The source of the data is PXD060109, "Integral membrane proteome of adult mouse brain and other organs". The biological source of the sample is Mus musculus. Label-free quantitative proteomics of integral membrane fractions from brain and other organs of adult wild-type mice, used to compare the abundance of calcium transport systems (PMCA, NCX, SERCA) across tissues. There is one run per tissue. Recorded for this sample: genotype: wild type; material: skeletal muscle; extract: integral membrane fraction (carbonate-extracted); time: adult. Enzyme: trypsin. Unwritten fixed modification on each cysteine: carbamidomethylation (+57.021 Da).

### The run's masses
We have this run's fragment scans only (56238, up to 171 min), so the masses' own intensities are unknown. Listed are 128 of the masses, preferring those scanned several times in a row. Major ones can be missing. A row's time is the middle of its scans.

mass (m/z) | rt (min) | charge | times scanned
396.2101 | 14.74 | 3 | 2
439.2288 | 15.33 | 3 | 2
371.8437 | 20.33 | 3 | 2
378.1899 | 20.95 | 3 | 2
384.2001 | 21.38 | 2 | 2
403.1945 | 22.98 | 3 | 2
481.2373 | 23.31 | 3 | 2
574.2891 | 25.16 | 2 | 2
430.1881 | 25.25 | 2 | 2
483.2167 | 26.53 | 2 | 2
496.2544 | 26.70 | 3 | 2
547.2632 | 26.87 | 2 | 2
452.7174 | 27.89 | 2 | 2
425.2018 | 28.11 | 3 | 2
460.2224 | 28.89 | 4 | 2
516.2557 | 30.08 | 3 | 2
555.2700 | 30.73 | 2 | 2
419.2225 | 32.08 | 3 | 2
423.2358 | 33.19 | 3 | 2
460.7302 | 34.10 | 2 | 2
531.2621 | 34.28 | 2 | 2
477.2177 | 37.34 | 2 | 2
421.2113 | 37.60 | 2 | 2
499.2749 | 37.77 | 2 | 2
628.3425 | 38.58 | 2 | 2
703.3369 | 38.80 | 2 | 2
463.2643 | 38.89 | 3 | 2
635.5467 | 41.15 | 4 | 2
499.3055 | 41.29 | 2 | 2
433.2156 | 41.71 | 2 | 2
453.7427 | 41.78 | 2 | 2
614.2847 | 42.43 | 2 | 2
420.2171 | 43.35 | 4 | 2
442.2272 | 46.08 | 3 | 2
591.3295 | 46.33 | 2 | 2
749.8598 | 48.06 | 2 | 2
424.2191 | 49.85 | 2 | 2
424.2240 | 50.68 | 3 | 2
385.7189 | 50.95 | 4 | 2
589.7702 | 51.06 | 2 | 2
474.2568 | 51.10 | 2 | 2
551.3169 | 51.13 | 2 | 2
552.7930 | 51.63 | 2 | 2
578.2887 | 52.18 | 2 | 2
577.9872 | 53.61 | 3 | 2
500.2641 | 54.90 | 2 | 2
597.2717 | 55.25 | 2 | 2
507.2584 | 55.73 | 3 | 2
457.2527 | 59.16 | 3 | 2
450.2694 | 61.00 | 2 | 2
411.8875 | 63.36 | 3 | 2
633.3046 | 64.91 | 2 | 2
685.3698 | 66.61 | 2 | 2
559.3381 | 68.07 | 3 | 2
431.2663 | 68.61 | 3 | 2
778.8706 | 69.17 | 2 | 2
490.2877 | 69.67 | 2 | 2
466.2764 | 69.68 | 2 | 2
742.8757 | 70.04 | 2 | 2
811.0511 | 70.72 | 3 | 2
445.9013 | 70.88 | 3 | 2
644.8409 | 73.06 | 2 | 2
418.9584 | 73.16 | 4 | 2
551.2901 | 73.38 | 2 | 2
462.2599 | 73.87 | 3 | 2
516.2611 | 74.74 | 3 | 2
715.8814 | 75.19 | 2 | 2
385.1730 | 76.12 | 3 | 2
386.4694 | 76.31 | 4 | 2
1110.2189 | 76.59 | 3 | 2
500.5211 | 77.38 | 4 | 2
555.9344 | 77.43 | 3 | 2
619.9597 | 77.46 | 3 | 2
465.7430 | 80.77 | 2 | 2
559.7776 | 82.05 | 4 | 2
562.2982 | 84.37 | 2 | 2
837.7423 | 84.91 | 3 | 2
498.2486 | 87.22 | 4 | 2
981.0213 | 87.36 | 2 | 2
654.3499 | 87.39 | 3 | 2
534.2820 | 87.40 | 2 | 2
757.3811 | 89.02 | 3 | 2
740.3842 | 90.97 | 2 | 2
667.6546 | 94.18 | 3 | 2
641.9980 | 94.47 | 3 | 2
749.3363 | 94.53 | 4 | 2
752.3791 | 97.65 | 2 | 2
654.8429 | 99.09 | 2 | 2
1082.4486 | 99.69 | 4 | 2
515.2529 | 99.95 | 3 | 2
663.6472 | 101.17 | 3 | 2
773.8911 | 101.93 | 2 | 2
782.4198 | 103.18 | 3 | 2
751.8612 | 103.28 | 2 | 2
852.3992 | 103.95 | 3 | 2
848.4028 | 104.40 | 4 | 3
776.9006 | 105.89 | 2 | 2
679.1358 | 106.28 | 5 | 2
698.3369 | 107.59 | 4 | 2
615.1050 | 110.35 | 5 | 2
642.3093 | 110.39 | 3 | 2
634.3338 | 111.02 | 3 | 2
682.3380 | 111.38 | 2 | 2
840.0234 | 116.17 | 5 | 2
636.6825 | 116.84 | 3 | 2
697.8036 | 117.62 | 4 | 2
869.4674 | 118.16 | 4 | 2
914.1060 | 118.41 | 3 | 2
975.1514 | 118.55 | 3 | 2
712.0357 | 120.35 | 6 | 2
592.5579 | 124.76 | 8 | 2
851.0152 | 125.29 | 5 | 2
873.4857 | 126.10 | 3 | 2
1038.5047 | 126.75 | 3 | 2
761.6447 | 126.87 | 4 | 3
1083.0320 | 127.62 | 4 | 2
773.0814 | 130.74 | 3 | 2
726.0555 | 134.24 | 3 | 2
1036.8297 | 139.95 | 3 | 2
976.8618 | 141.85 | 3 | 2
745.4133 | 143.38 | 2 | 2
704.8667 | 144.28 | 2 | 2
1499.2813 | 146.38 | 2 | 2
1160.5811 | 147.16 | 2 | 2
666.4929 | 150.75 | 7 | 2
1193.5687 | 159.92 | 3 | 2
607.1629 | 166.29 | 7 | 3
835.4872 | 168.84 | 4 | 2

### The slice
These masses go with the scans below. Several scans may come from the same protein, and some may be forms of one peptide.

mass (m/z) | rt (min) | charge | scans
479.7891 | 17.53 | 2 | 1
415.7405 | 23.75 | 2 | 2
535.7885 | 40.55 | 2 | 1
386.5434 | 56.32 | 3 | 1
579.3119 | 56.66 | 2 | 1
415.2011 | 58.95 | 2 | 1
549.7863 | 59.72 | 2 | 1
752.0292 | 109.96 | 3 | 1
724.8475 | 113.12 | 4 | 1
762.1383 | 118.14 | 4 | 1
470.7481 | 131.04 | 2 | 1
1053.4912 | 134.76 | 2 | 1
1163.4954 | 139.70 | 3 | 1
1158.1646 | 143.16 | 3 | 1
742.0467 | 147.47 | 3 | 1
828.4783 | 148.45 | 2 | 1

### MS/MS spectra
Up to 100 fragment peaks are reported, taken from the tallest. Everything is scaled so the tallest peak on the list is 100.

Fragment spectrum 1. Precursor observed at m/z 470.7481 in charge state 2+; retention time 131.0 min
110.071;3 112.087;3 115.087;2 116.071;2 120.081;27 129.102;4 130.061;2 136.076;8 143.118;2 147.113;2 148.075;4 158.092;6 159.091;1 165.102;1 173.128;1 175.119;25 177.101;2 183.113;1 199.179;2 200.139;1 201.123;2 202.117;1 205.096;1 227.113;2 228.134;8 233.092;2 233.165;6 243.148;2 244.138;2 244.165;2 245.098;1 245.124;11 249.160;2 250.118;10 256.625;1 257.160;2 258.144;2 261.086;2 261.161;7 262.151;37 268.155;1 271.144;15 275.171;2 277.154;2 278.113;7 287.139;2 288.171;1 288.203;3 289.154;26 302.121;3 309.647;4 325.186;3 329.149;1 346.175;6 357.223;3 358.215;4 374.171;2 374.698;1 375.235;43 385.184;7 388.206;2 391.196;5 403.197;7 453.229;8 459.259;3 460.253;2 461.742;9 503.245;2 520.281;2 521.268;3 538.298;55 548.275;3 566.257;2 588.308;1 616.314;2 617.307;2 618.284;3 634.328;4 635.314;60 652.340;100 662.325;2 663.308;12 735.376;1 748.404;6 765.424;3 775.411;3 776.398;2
Labelled peaks: 112.087 imm(R-NH3), 120.081 imm(F), 136.076 imm(Y), 148.075 a1, 158.092 y1-NH3, 173.128 LS-CO internal, 175.119 y1, 183.113 LS-H2O internal, 200.139 LN-CO internal, 201.123 LS internal, 228.134 LN internal, 244.138 y2-H2O, 245.124 y2-NH3, 249.160 YL-CO internal, 250.118 NY-CO internal, 261.161 a2, 262.151 y2, 271.144 b2-H2O, 277.154 YL internal, 278.113 NY internal, 289.154 b2, 357.223 y3-H2O, 375.235 y3, 385.184 b3-H2O, 391.196 LNY internal, 403.197 b3, 461.742 parent-H2O++, 521.268 y4-NH3, 538.298 y4, 566.257 b4, 634.328 y5-H2O, 635.314 y5-NH3, 652.340 y5, 748.404 y6-NH3, 765.424 y6
Leading candidate: (fo)-FLNYLSR (highly likely, 90%)

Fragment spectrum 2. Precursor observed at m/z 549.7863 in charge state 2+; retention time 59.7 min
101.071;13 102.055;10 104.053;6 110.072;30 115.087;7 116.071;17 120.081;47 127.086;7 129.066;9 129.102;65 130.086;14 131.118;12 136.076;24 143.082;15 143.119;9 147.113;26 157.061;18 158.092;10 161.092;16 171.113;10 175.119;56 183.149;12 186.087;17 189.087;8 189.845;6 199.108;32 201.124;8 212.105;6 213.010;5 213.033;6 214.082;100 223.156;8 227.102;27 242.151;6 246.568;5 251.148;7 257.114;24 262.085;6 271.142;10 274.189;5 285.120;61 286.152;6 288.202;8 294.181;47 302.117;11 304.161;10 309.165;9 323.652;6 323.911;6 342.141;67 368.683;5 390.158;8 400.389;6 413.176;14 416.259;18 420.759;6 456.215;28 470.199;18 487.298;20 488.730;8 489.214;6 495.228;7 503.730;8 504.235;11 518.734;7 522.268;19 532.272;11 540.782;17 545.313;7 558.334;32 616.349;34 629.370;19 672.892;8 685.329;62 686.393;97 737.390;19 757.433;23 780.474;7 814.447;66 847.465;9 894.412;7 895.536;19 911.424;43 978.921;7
Labelled peaks: 115.087 AA-CO internal, 129.066 a2, 143.082 AA internal, 157.061 b2, 158.092 y1-NH3, 175.119 y1, 186.087 a3, 214.082 b3, 242.151 GAL internal, 285.120 b4, 288.202 y2, 342.141 b5, 413.176 b6, 416.259 y4, 470.199 b7, 487.298 y5, 540.782 parent-H2O++, 558.334 y6, 629.370 y7, 686.393 y8, 757.433 y9, 814.447 y10
Leading candidate: (fo)-AGGAGAGAAAGALR (highly likely, 90%)

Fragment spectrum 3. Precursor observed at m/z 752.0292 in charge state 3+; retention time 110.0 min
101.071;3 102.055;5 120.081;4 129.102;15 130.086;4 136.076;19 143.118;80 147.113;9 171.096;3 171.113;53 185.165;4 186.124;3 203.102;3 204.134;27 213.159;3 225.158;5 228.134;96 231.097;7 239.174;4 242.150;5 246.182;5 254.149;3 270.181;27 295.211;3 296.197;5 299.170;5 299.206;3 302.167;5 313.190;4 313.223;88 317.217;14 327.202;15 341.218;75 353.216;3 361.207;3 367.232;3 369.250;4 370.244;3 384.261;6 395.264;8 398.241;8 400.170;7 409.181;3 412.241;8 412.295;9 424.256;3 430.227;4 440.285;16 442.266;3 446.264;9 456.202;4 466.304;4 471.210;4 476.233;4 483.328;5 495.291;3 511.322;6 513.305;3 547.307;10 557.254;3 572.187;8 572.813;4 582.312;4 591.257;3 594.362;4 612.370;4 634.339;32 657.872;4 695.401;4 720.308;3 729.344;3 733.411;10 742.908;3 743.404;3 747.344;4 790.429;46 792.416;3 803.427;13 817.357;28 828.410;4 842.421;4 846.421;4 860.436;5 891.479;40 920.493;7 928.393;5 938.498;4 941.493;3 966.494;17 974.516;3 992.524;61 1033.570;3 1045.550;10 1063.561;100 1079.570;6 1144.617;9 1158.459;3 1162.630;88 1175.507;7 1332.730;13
Labelled peaks: 101.071 imm(Q), 102.055 imm(E), 120.081 imm(F), 129.102 y1-H2O, 130.086 y1-NH3, 136.076 imm(Y), 147.113 y1, 225.158 b2-NH3, 246.182 y2, 353.216 b3-H2O, 361.207 y3, 400.170 y7-H2O++, 409.181 y7++, 476.233 y4, 582.312 b10-NH3++, 591.257 y5, 720.308 y6, 803.427 b7, 817.357 y7, 928.393 y8-NH3, 938.498 a8, 966.494 b8, 1079.570 b9, 1158.459 y10-NH3, 1162.630 b10-H2O, 1175.507 y10
Leading candidate: KLEFDGLYITEQPEDDDVK (almost certain, 99%)
Probable co-eluting peptide: AVGIVATTGVSTEIGK/2 at m/z 751.92, with 171.113 b2, 204.134 y2, 228.134 b3, 317.217 y3, 341.218 b4, 440.285 b5, 511.322 b6, 547.307 y5, 612.370 b7, 634.339 y6, 733.411 y7, 790.429 y8, 891.479 y9, 992.524 y10, 1063.561 y11, 1332.730 y14

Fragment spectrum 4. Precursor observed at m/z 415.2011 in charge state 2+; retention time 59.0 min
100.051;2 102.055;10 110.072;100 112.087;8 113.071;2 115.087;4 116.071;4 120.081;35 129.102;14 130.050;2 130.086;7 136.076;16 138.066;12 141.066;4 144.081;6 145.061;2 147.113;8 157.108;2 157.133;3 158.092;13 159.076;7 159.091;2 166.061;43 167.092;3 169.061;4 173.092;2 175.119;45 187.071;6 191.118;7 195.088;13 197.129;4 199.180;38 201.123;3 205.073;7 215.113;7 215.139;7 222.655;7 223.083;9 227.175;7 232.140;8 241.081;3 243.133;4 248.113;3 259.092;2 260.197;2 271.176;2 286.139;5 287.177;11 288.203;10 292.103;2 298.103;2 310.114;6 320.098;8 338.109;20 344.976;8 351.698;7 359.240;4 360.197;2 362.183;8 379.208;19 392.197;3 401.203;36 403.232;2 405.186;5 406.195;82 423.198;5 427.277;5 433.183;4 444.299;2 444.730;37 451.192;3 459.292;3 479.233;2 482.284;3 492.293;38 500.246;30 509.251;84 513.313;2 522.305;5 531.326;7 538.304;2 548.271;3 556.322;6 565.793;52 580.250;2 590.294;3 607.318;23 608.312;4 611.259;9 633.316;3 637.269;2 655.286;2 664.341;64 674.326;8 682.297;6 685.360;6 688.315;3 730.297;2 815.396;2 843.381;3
Labelled peaks: 110.072 imm(H), 112.087 imm(R-NH3), 120.081 imm(F), 138.066 a1, 157.108 y1-H2O, 158.092 y1-NH3, 166.061 b1, 175.119 y1, 195.088 a2, 205.073 b2-H2O, 215.113 y2-NH3, 223.083 b2, 232.140 y2, 286.139 GDI internal, 310.114 a3, 320.098 b3-H2O, 338.109 b3, 362.183 y3-NH3, 379.208 y3, 406.195 parent-H2O++, 423.198 a4, 433.183 b4-H2O, 451.192 b4, 492.293 y4, 580.250 b5-H2O, 590.294 y5-NH3, 607.318 y5, 637.269 b6-H2O, 655.286 b6, 664.341 y6
Leading candidate: (fo)-HGDIFGR (highly likely, 90%)

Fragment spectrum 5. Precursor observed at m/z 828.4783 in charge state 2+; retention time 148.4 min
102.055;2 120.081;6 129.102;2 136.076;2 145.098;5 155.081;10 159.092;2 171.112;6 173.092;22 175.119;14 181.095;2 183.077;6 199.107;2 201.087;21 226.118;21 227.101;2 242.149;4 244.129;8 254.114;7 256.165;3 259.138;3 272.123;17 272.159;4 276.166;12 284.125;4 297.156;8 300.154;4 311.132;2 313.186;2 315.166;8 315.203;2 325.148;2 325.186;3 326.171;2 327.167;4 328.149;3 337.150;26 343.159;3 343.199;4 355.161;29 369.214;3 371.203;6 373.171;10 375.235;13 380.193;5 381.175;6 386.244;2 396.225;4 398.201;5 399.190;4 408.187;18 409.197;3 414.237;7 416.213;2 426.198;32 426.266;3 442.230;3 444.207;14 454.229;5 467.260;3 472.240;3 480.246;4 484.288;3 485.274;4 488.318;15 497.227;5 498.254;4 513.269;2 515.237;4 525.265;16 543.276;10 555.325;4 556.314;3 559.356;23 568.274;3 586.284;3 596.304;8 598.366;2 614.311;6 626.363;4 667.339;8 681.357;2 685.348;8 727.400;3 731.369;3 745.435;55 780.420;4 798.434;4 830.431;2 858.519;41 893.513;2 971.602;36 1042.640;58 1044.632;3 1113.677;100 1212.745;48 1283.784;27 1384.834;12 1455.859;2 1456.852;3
Labelled peaks: 102.055 a1, 159.092 imm(W), 171.112 AV internal, 173.092 a2, 175.119 y1, 183.077 b2-H2O, 201.087 b2, 242.149 AVA internal, 244.129 a3, 254.114 b3-H2O, 256.165 AAL internal, 259.138 y2-NH3, 272.123 b3, 272.159 TAV internal, 276.166 y2, 313.186 AVAA internal, 315.166 AATA internal, 343.199 ATAV internal, 355.161 b4-H2O, 373.171 b4, 375.235 y3, 416.213 a5, 426.198 b5-H2O, 444.207 b5, 484.288 ALLW internal, 488.318 y4, 525.265 b6-H2O, 543.276 b6, 559.356 y5, 596.304 b7-H2O, 598.366 y11-NH3++, 614.311 b7, 667.339 b8-H2O, 685.348 b8, 745.435 y6, 780.420 b9-H2O, 798.434 b9, 858.519 y7, 893.513 b10-H2O, 971.602 y8, 1042.640 y9, 1113.677 y10, 1212.745 y11, 1283.784 y12, 1384.834 y13, 1455.859 y14, 1456.852 y14 isotope
Leading candidate: EAATAVAALLWALVTR (almost certain, 99%)

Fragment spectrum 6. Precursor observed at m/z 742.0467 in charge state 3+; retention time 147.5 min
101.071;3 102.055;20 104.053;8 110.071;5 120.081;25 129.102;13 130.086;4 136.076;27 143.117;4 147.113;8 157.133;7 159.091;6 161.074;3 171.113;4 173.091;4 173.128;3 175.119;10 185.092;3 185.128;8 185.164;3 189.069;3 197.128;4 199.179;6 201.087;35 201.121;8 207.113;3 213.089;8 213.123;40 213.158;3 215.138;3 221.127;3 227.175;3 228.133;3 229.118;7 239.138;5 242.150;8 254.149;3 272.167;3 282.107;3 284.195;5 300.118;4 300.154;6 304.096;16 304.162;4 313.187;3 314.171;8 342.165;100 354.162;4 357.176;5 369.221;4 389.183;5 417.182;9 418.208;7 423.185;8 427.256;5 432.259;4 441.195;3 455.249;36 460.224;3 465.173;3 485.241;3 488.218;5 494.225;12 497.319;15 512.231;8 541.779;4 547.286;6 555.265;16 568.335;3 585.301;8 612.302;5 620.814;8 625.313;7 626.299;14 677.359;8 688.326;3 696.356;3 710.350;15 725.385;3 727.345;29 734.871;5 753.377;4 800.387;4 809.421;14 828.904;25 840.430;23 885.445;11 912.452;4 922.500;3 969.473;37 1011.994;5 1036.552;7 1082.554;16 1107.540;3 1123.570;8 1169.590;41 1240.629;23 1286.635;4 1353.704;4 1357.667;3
Labelled peaks: 102.055 imm(E), 104.053 imm(M), 110.071 imm(H), 143.117 LG-CO internal, 161.074 GM-CO internal, 171.113 LG internal, 173.091 TA internal, 173.128 SL-CO internal, 175.119 y1, 185.128 a2, 189.069 GM internal, 197.128 IT-H2O internal, 199.179 LL-CO internal, 201.087 AE internal, 201.121 SL internal, 213.123 b2, 215.138 IT internal, 227.175 LL internal, 229.118 DL internal, 284.195 LLG internal, 300.154 DLA internal, 304.096 GMD internal, 304.162 y2, 314.171 a3, 342.165 b3, 417.182 LGMD internal, 418.208 y3, 427.256 a4, 455.249 b4, 485.241 y8++, 541.779 y9++, 555.265 y4, 568.335 b5, 585.301 y10++, 612.302 y11-NH3++, 620.814 y11++, 626.299 y5, 677.359 y12++, 727.345 y6, 734.871 y13++, 800.387 y14++, 828.904 y15++, 840.430 y7, 885.445 y16++, 969.473 y8, 1082.554 y9, 1169.590 y10, 1240.629 y11, 1353.704 y12
Leading candidate: (fo)-IAELLGMDLASLEITAHNER (highly likely, 90%)

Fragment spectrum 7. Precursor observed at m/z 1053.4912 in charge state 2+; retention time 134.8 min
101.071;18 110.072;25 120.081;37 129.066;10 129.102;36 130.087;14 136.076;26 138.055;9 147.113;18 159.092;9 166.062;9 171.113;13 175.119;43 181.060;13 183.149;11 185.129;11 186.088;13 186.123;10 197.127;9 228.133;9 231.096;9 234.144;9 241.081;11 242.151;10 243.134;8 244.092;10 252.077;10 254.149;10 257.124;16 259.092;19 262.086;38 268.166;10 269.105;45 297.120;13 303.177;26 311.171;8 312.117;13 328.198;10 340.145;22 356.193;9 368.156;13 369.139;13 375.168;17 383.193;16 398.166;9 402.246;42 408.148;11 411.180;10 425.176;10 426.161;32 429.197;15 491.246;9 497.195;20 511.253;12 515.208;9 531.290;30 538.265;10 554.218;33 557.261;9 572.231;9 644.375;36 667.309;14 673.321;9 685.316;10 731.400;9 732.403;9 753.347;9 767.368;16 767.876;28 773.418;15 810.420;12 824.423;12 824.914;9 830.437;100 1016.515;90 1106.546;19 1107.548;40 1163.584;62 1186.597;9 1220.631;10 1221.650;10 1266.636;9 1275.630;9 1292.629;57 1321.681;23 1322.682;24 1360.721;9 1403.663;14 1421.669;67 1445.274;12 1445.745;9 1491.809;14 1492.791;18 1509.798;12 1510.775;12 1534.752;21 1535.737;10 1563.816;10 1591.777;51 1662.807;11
Labelled peaks: 101.071 imm(Q), 120.081 imm(F), 129.066 AG internal, 159.092 imm(W), 171.113 GL internal, 175.119 y1, 186.088 AGG internal, 228.133 VQ internal, 231.096 a2, 241.081 b2-H2O, 242.151 AGL internal, 243.134 LE internal, 257.124 AGGA internal, 259.092 b2, 303.177 y2, 312.117 b3-H2O, 369.139 b4-H2O, 402.246 y3, 426.161 b5-H2O, 429.197 GLEE internal, 497.195 b6-H2O, 515.208 b6, 531.290 y4, 554.218 b7-H2O, 572.231 b7, 644.375 y5, 667.309 b8-H2O, 685.316 b8, 767.876 y12++, 773.418 y6, 830.437 y7, 1016.515 y8, 1163.584 y9, 1292.629 y10, 1403.663 y11-H2O, 1421.669 y11, 1534.752 y12, 1591.777 y13, 1662.807 y14
Leading candidate: EEAGGAGLEEFWGELEVQR (almost certain, 99%)

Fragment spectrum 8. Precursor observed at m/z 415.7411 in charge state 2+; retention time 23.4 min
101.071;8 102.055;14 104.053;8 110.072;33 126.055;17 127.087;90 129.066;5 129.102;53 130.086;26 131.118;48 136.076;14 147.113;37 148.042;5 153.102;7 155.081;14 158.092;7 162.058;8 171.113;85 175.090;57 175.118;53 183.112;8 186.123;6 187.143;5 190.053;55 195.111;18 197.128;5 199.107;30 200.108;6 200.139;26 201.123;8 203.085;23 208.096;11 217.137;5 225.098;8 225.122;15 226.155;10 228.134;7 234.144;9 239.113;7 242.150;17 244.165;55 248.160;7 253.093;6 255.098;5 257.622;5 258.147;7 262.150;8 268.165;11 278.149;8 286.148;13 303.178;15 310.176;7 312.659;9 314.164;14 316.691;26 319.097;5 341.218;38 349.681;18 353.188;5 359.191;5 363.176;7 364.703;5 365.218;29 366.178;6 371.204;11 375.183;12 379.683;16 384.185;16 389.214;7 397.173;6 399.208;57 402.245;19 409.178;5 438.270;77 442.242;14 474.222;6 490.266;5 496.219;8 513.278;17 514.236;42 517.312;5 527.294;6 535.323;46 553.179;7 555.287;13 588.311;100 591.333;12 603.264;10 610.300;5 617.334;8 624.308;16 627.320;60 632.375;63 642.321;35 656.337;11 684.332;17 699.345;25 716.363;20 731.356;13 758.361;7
Labelled peaks: 129.102 y1-H2O, 130.086 y1-NH3, 147.113 y1, 171.113 a2, 199.107 b2, 226.155 y2-H2O, 244.165 y2, 268.165 y5++, 278.149 b3-H2O, 316.691 y6++, 341.218 y3, 365.218 y7++, 438.270 y4, 490.266 b5, 535.323 y5, 632.375 y6
Leading candidate: TPPPPPPK (almost certain, 99%)

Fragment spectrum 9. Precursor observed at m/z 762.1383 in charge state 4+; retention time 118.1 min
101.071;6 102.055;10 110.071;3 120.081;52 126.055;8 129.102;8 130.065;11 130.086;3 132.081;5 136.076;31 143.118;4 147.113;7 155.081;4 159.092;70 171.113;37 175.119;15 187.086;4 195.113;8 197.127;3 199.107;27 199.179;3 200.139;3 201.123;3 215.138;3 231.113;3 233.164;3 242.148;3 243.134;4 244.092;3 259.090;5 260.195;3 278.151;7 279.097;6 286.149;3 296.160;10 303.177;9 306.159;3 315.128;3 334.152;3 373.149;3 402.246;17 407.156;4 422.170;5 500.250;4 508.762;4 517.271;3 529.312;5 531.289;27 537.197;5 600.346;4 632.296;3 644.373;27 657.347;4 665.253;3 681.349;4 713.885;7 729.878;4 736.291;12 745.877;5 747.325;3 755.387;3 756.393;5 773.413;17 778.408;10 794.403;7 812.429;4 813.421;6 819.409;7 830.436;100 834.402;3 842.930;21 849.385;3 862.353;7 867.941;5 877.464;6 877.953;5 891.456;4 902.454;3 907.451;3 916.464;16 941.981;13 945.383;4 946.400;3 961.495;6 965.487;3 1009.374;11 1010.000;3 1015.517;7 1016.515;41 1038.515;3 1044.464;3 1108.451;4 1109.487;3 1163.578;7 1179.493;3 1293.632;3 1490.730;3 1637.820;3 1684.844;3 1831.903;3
Compared with scan 7, the neutral mass is about 939.56 Da heavier. The peaks in common include that scan's y2, y3, y4, y5, y6, y7, y8 and y9.
Labelled peaks: 101.071 imm(Q), 102.055 imm(E), 120.081 imm(F), 159.092 imm(W), 171.113 a2, 175.119 y1, 195.113 PP internal, 199.107 b2, 215.138 LE-CO internal, 242.148 AGL internal, 243.134 LE internal, 259.090 EE internal, 278.151 b3-H2O, 286.149 y2-NH3, 296.160 b3, 303.177 y2, 306.159 FW-CO internal, 315.128 EAGG internal, 334.152 FW internal, 373.149 WGE internal, 402.246 y3, 500.250 y8-NH3++, 508.762 y8++, 531.289 y4, 644.373 y5, 756.393 b16++, 773.413 y6, 812.429 y7-H2O, 830.436 y7, 877.464 b18++, 941.981 b19++, 1015.517 b20++, 1016.515 y8, 1163.578 y9
Leading candidate: TPPPPPPKKEEAGGAGLEEFWGELEVQR (highly likely, 90%)

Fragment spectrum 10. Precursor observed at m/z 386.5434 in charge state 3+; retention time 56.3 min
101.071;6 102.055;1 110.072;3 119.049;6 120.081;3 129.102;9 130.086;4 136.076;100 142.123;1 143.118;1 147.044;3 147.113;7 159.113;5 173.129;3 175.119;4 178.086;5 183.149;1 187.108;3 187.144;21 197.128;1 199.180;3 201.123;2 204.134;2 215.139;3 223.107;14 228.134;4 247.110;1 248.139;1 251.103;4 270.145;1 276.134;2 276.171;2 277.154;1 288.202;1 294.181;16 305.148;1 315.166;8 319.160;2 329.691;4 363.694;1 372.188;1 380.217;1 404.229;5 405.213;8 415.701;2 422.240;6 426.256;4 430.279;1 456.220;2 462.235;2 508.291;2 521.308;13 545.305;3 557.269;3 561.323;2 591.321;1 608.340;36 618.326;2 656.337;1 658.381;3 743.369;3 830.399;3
Labelled peaks: 110.072 imm(H), 129.102 y1-H2O, 130.086 y1-NH3, 147.113 y1, 187.108 y2-NH3, 187.144 a2, 197.128 b2-H2O, 204.134 y2, 215.139 b2, 315.166 y9+++, 319.160 y3, 372.188 y7++, 415.701 y8++, 456.220 y4, 557.269 y5, 656.337 y6, 743.369 y7, 830.399 y8
Leading candidate: TILSSVTHN(deam)GK (almost certain, 99%)

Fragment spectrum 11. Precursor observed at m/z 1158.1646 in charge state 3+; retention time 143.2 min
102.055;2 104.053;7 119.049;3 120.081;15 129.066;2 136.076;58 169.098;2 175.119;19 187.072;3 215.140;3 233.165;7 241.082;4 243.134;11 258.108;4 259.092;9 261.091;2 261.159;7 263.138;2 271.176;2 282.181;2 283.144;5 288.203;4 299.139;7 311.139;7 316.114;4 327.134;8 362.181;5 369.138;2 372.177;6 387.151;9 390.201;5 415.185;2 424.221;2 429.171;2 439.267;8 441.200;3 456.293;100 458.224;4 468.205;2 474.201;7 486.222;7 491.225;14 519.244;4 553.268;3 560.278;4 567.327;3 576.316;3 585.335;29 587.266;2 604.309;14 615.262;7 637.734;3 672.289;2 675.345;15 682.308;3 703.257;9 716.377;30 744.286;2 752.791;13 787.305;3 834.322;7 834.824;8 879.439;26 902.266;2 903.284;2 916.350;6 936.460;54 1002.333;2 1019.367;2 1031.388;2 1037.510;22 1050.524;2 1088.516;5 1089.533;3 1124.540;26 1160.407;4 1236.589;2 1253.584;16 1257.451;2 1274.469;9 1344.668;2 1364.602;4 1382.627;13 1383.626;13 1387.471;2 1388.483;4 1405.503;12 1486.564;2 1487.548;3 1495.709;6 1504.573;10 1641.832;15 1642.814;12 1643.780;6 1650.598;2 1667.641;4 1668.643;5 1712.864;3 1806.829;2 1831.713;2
Labelled peaks: 102.055 imm(E), 104.053 imm(M), 120.081 imm(F), 129.066 b2, 136.076 imm(Y), 169.098 PA internal, 175.119 y1, 187.072 GE internal, 215.140 LE-CO internal, 233.165 FL-CO internal, 241.082 EE-H2O internal, 243.134 LE internal, 258.108 b3, 259.092 EE internal, 261.091 ME internal, 261.159 FL internal, 263.138 VY internal, 271.176 y2-NH3, 282.181 PAL internal, 283.144 YF-CO internal, 288.203 y2, 299.139 YY-CO internal, 311.139 YF internal, 316.114 GEE internal, 327.134 YY internal, 369.138 b4-H2O, 372.177 LEE internal, 387.151 b4, 390.201 FLE internal, 415.185 GEEV internal, 424.221 YFL internal, 439.267 y4-NH3, 456.293 y4, 458.224 a5, 468.205 b5-H2O, 474.201 YYF internal, 486.222 b5, 519.244 FLEE internal, 553.268 YFLE internal, 567.327 y5-H2O, 585.335 y5, 587.266 a6, 615.262 b6, 672.289 b7, 716.377 y6, 787.305 b8, 879.439 y7, 916.350 b9, 936.460 y8, 1031.388 b10, 1037.510 y9, 1124.540 y10, 1253.584 y11, 1257.451 b12-NH3, 1274.469 b12, 1382.627 y12, 1383.626 y12 isotope, 1388.483 b13-NH3, 1405.503 b13, 1486.564 b14-H2O, 1487.548 b14-NH3, 1495.709 y13, 1504.573 b14, 1650.598 b15-NH3, 1667.641 b15, 1668.643 b15 isotope
Leading candidate: AGEEVEGDEDENMVYYFLEESTGYMEPALR (almost certain, 99%)

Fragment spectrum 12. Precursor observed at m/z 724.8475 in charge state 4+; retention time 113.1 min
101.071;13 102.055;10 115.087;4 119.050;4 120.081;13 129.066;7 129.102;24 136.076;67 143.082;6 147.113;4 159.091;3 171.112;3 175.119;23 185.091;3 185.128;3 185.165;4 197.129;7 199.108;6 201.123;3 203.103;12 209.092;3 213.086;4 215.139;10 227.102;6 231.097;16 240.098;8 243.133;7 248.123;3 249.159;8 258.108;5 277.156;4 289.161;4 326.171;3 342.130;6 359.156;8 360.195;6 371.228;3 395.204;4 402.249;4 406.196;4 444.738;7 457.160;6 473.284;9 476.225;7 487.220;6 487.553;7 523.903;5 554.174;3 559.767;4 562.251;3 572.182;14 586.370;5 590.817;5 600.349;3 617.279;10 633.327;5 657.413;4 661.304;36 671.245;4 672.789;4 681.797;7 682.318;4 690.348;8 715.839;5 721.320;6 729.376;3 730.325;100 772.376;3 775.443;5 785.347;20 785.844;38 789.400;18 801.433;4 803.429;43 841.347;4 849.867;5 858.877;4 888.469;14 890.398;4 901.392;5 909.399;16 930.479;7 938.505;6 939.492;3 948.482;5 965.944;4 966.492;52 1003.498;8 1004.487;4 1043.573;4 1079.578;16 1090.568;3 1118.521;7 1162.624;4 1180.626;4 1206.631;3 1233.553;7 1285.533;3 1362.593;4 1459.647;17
Relative to scan 3, this peptide measures about 642.30 Da heavier. Shared peaks include scan 3's b7, b8 and b9. Moved by the same mass: scan 3's y1 to 789.400 (y6 here), y2 to 888.469 (y7 here), y3 to 1003.498 (y8 here), y4 to 1118.521 (y9 here), y5 to 1233.553 (y10 here).
Labelled peaks: 101.071 imm(Q), 102.055 imm(E), 120.081 imm(F), 136.076 imm(Y), 159.091 imm(W), 171.112 GL internal, 175.119 y1, 197.129 IT-H2O internal, 199.108 PE-CO internal, 203.103 TE-CO internal, 209.092 PE-H2O internal, 213.086 TE-H2O internal, 215.139 IT internal, 227.102 PE internal, 231.097 TE internal, 240.098 EQ-H2O internal, 243.133 LE internal, 249.159 LY-CO internal, 258.108 EQ internal, 277.156 LY internal, 342.130 PED internal, 359.156 TEQ internal, 371.228 b3, 395.204 y6++, 444.738 y7++, 457.160 PEDD internal, 476.225 y3, 487.220 y12+++, 487.553 y12+++ isotope, 559.767 y9++, 572.182 PEDDD internal, 590.817 b10++, 617.279 y10++, 633.327 b5, 661.304 y5, 672.789 y11-H2O++, 681.797 y11++, 690.348 b6, 721.320 y12-H2O++, 730.325 y12++, 772.376 y6-NH3, 785.347 y13-H2O++, 785.844 y13-NH3++, 789.400 y6, 803.429 b7, 849.867 y14-H2O++, 858.877 y14++, 888.469 y7, 909.399 y15++, 938.505 a8, 948.482 b8-H2O, 965.944 y16++, 966.492 b8, 1003.498 y8, 1079.578 b9, 1118.521 y9, 1162.624 b10-H2O, 1180.626 b10, 1233.553 y10, 1362.593 y11, 1459.647 y12
Leading candidate: KLEFDGLYITEQPEDDDVKGQWDR (almost certain, 99%)

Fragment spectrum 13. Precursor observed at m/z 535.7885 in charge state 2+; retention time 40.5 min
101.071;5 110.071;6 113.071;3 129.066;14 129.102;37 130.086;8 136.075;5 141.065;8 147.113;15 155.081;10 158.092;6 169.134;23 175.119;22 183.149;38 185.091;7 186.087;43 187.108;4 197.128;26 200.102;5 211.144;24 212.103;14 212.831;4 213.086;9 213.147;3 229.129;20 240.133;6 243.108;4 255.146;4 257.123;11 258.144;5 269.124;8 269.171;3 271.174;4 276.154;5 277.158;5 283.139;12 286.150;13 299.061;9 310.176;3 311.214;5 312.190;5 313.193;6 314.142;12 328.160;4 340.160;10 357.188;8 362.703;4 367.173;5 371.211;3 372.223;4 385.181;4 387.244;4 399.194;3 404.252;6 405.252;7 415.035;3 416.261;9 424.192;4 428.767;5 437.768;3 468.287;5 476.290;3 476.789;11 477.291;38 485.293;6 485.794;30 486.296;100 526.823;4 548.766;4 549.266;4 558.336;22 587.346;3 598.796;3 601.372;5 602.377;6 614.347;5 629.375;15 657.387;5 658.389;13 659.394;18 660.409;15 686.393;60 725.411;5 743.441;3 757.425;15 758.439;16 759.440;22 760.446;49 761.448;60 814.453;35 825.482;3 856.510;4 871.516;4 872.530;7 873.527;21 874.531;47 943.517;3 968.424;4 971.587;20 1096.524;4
Against scan 2, this peptide measures about 28.00 Da lighter. The peaks in common include that scan's y1, y4, y6, y7, y8, y9 and y10. Shifted by that mass: that scan's b2 to 129.066, b3 to 186.087, b4 to 257.123, b5 to 314.142, b6 to 385.181.
Labelled peaks: 101.071 a2, 129.066 b2, 158.092 a3, 175.119 y1, 186.087 b3, 200.102 AGA internal, 229.129 a4, 243.108 GGAG internal, 257.123 b4, 271.174 y2-NH3, 286.150 a5, 314.142 b5, 357.188 a6, 367.173 b6-H2O, 385.181 b6, 416.261 y4, 424.192 b7-H2O, 558.336 y6, 629.375 y7, 686.393 y8, 757.425 y9, 814.453 y10
Leading candidate: AGGAGAGAAAGALR (almost certain, 99%)

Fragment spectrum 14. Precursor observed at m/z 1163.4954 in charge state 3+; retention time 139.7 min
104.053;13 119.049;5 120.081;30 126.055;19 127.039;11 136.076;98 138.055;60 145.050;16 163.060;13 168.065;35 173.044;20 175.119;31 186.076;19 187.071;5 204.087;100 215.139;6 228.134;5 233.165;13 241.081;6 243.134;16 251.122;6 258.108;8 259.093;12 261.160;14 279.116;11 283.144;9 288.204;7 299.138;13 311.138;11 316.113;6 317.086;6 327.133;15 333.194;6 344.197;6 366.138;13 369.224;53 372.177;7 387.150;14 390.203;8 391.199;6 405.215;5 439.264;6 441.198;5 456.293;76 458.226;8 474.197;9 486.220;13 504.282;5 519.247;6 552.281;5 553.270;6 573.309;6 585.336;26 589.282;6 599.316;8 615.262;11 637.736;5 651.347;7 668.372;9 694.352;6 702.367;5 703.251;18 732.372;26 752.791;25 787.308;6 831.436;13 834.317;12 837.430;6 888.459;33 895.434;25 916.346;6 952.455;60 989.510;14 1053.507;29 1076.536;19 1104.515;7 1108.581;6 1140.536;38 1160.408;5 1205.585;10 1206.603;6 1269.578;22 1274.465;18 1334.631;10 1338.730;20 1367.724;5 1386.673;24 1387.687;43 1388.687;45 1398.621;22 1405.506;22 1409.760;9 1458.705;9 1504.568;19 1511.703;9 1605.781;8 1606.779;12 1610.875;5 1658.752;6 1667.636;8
Relative to scan 11, this peptide measures about 15.99 Da heavier. The peaks in common include scan 11's b12, b13, b14, b15, y1, y2, y4 and y5. Moved by the same mass: scan 11's y6 to 732.372, y7 to 895.434, y8 to 952.455, y9 to 1053.507, y10 to 1140.536.
Labelled peaks: 104.053 imm(M), 120.081 imm(F), 136.076 imm(Y), 175.119 y1, 258.108 b3, 288.204 y2, 316.113 GEE internal, 372.177 LEE internal, 387.150 b4, 390.203 FLE internal, 439.264 y4-NH3, 456.293 y4, 458.226 a5, 486.220 b5, 519.247 FLEE internal, 553.270 YFLE internal, 585.336 y5, 615.262 b6, 668.372 y6-CH4SO, 732.372 y6, 787.308 b8, 831.436 y7-CH4SO, 888.459 y8-CH4SO, 895.434 y7, 916.346 b9, 952.455 y8, 989.510 y9-CH4SO, 1053.507 y9, 1076.536 y10-CH4SO, 1140.536 y10, 1205.585 y11-CH4SO, 1269.578 y11, 1274.465 b12, 1334.631 y12-CH4SO, 1398.621 y12, 1405.506 b13, 1504.568 b14, 1511.703 y13, 1667.636 b15
Leading candidate: AGEEVEGDEDENMVYYFLEESTGYM(ox)EPALR (almost certain, 99%)

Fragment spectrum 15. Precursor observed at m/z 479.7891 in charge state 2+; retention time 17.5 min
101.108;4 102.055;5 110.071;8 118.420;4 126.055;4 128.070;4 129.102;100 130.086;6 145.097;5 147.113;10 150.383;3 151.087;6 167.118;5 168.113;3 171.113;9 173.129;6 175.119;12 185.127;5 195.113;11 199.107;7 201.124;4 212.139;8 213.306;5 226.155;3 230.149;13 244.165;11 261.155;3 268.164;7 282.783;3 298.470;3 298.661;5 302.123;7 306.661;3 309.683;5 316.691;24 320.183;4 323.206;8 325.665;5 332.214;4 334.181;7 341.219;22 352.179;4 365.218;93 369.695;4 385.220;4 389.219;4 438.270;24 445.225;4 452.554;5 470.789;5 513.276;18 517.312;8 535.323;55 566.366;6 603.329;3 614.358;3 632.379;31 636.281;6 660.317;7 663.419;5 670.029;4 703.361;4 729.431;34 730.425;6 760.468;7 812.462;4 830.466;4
Relative to scan 8, the neutral mass is about 128.10 Da heavier. Shared peaks include that scan's y2, y3, y4, y5, y5++, y6, y6++ and y7++.
Labelled peaks: 101.108 a1, 129.102 y1-H2O, 130.086 y1-NH3, 147.113 y1, 167.118 PP-CO internal, 171.113 TP-CO internal, 195.113 PP internal, 199.107 TP internal, 212.139 b2-H2O, 226.155 y2-H2O, 230.149 b2, 244.165 y2, 261.155 b5++, 268.164 y5++, 309.683 b6++, 316.691 y6++, 323.206 y3-H2O, 341.219 y3, 365.218 y7++, 389.219 PPPP internal, 438.270 y4, 470.789 parent-H2O++, 535.323 y5, 632.379 y6, 729.431 y7, 812.462 b8, 830.466 y8
Leading candidate: KTPPPPPPK (almost certain, 99%)

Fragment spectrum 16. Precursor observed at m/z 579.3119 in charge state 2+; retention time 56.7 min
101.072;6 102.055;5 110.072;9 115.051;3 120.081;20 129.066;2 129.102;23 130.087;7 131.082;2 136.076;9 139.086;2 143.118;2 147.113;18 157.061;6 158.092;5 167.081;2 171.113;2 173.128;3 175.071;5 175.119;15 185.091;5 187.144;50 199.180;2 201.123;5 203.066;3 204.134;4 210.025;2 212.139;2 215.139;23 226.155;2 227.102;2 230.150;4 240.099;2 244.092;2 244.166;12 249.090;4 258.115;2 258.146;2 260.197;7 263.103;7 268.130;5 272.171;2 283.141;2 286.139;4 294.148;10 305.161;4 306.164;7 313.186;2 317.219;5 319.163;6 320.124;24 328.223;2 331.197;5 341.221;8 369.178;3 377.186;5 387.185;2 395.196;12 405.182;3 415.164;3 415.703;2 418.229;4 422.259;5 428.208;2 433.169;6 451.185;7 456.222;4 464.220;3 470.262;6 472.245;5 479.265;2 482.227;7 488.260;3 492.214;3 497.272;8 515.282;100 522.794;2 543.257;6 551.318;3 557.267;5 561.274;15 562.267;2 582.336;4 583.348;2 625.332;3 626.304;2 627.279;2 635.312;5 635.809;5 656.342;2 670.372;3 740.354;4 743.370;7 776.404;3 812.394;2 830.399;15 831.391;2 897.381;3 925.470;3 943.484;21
The same neutral mass as scan 10, in a different charge state and at about the same time. The peaks in common include scan 10's y2, y3, y4, y5, y6, y7, y8 and y8++.
Labelled peaks: 110.072 imm(H), 129.102 y1-H2O, 130.087 y1-NH3, 147.113 y1, 187.144 a2, 204.134 y2, 215.139 b2, 319.163 y3, 328.223 b3, 415.703 y8++, 456.222 y4, 472.245 y9++, 557.267 y5, 583.348 b6-H2O, 656.342 y6, 743.370 y7, 812.394 y8-H2O, 830.399 y8, 925.470 y9-H2O, 943.484 y9
Leading candidate: TILSSVTHN(deam)GK (almost certain, 99%)

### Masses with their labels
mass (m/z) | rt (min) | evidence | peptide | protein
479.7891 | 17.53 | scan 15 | KTPPPPPPK | Ryr1 (or a close relative)
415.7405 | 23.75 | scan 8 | TPPPPPPK | Ryr1 (or a close relative)
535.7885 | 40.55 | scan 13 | AGGAGAGAAAGALR | Ryr1
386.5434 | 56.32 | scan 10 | TILSSVTHN(deam)GK | Ryr1 (or a close relative)
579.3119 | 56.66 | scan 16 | TILSSVTHN(deam)GK | Ryr1 (or a close relative)
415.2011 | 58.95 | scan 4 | (fo)-HGDIFGR | Ryr1
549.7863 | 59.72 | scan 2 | (fo)-AGGAGAGAAAGALR | Ryr1
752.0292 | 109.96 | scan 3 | KLEFDGLYITEQPEDDDVK | Ryr1
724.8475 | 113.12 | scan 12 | KLEFDGLYITEQPEDDDVKGQWDR | Ryr1
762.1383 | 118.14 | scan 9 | TPPPPPPKKEEAGGAGLEEFWGELEVQR | Ryr1
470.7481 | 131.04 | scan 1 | (fo)-FLNYLSR | Ryr1
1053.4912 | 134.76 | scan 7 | EEAGGAGLEEFWGELEVQR | Ryr1
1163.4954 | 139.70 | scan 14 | AGEEVEGDEDENMVYYFLEESTGYM(ox)EPALR | Ryr1
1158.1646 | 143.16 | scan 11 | AGEEVEGDEDENMVYYFLEESTGYMEPALR | Ryr1
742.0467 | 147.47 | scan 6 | (fo)-IAELLGMDLASLEITAHNER | Ryr1
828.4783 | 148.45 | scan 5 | EAATAVAALLWALVTR | Ryr1

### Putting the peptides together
- Scans 1, 2, 3, 4, 5, 6, 7, 8, 9, 10, 11, 12, 13, 14, 15 and 16: 13 peptides of Ryanodine receptor 1 (Ryr1, E9PZQ0). These scans cover residues 4324-4353, 4518-4546, 4549-4555, 4613-4642, 4678-4701, 4726-4732, 4735-4754 and 4823-4833 of its 5035 residues. 3 of the peptides could also come from a close relative.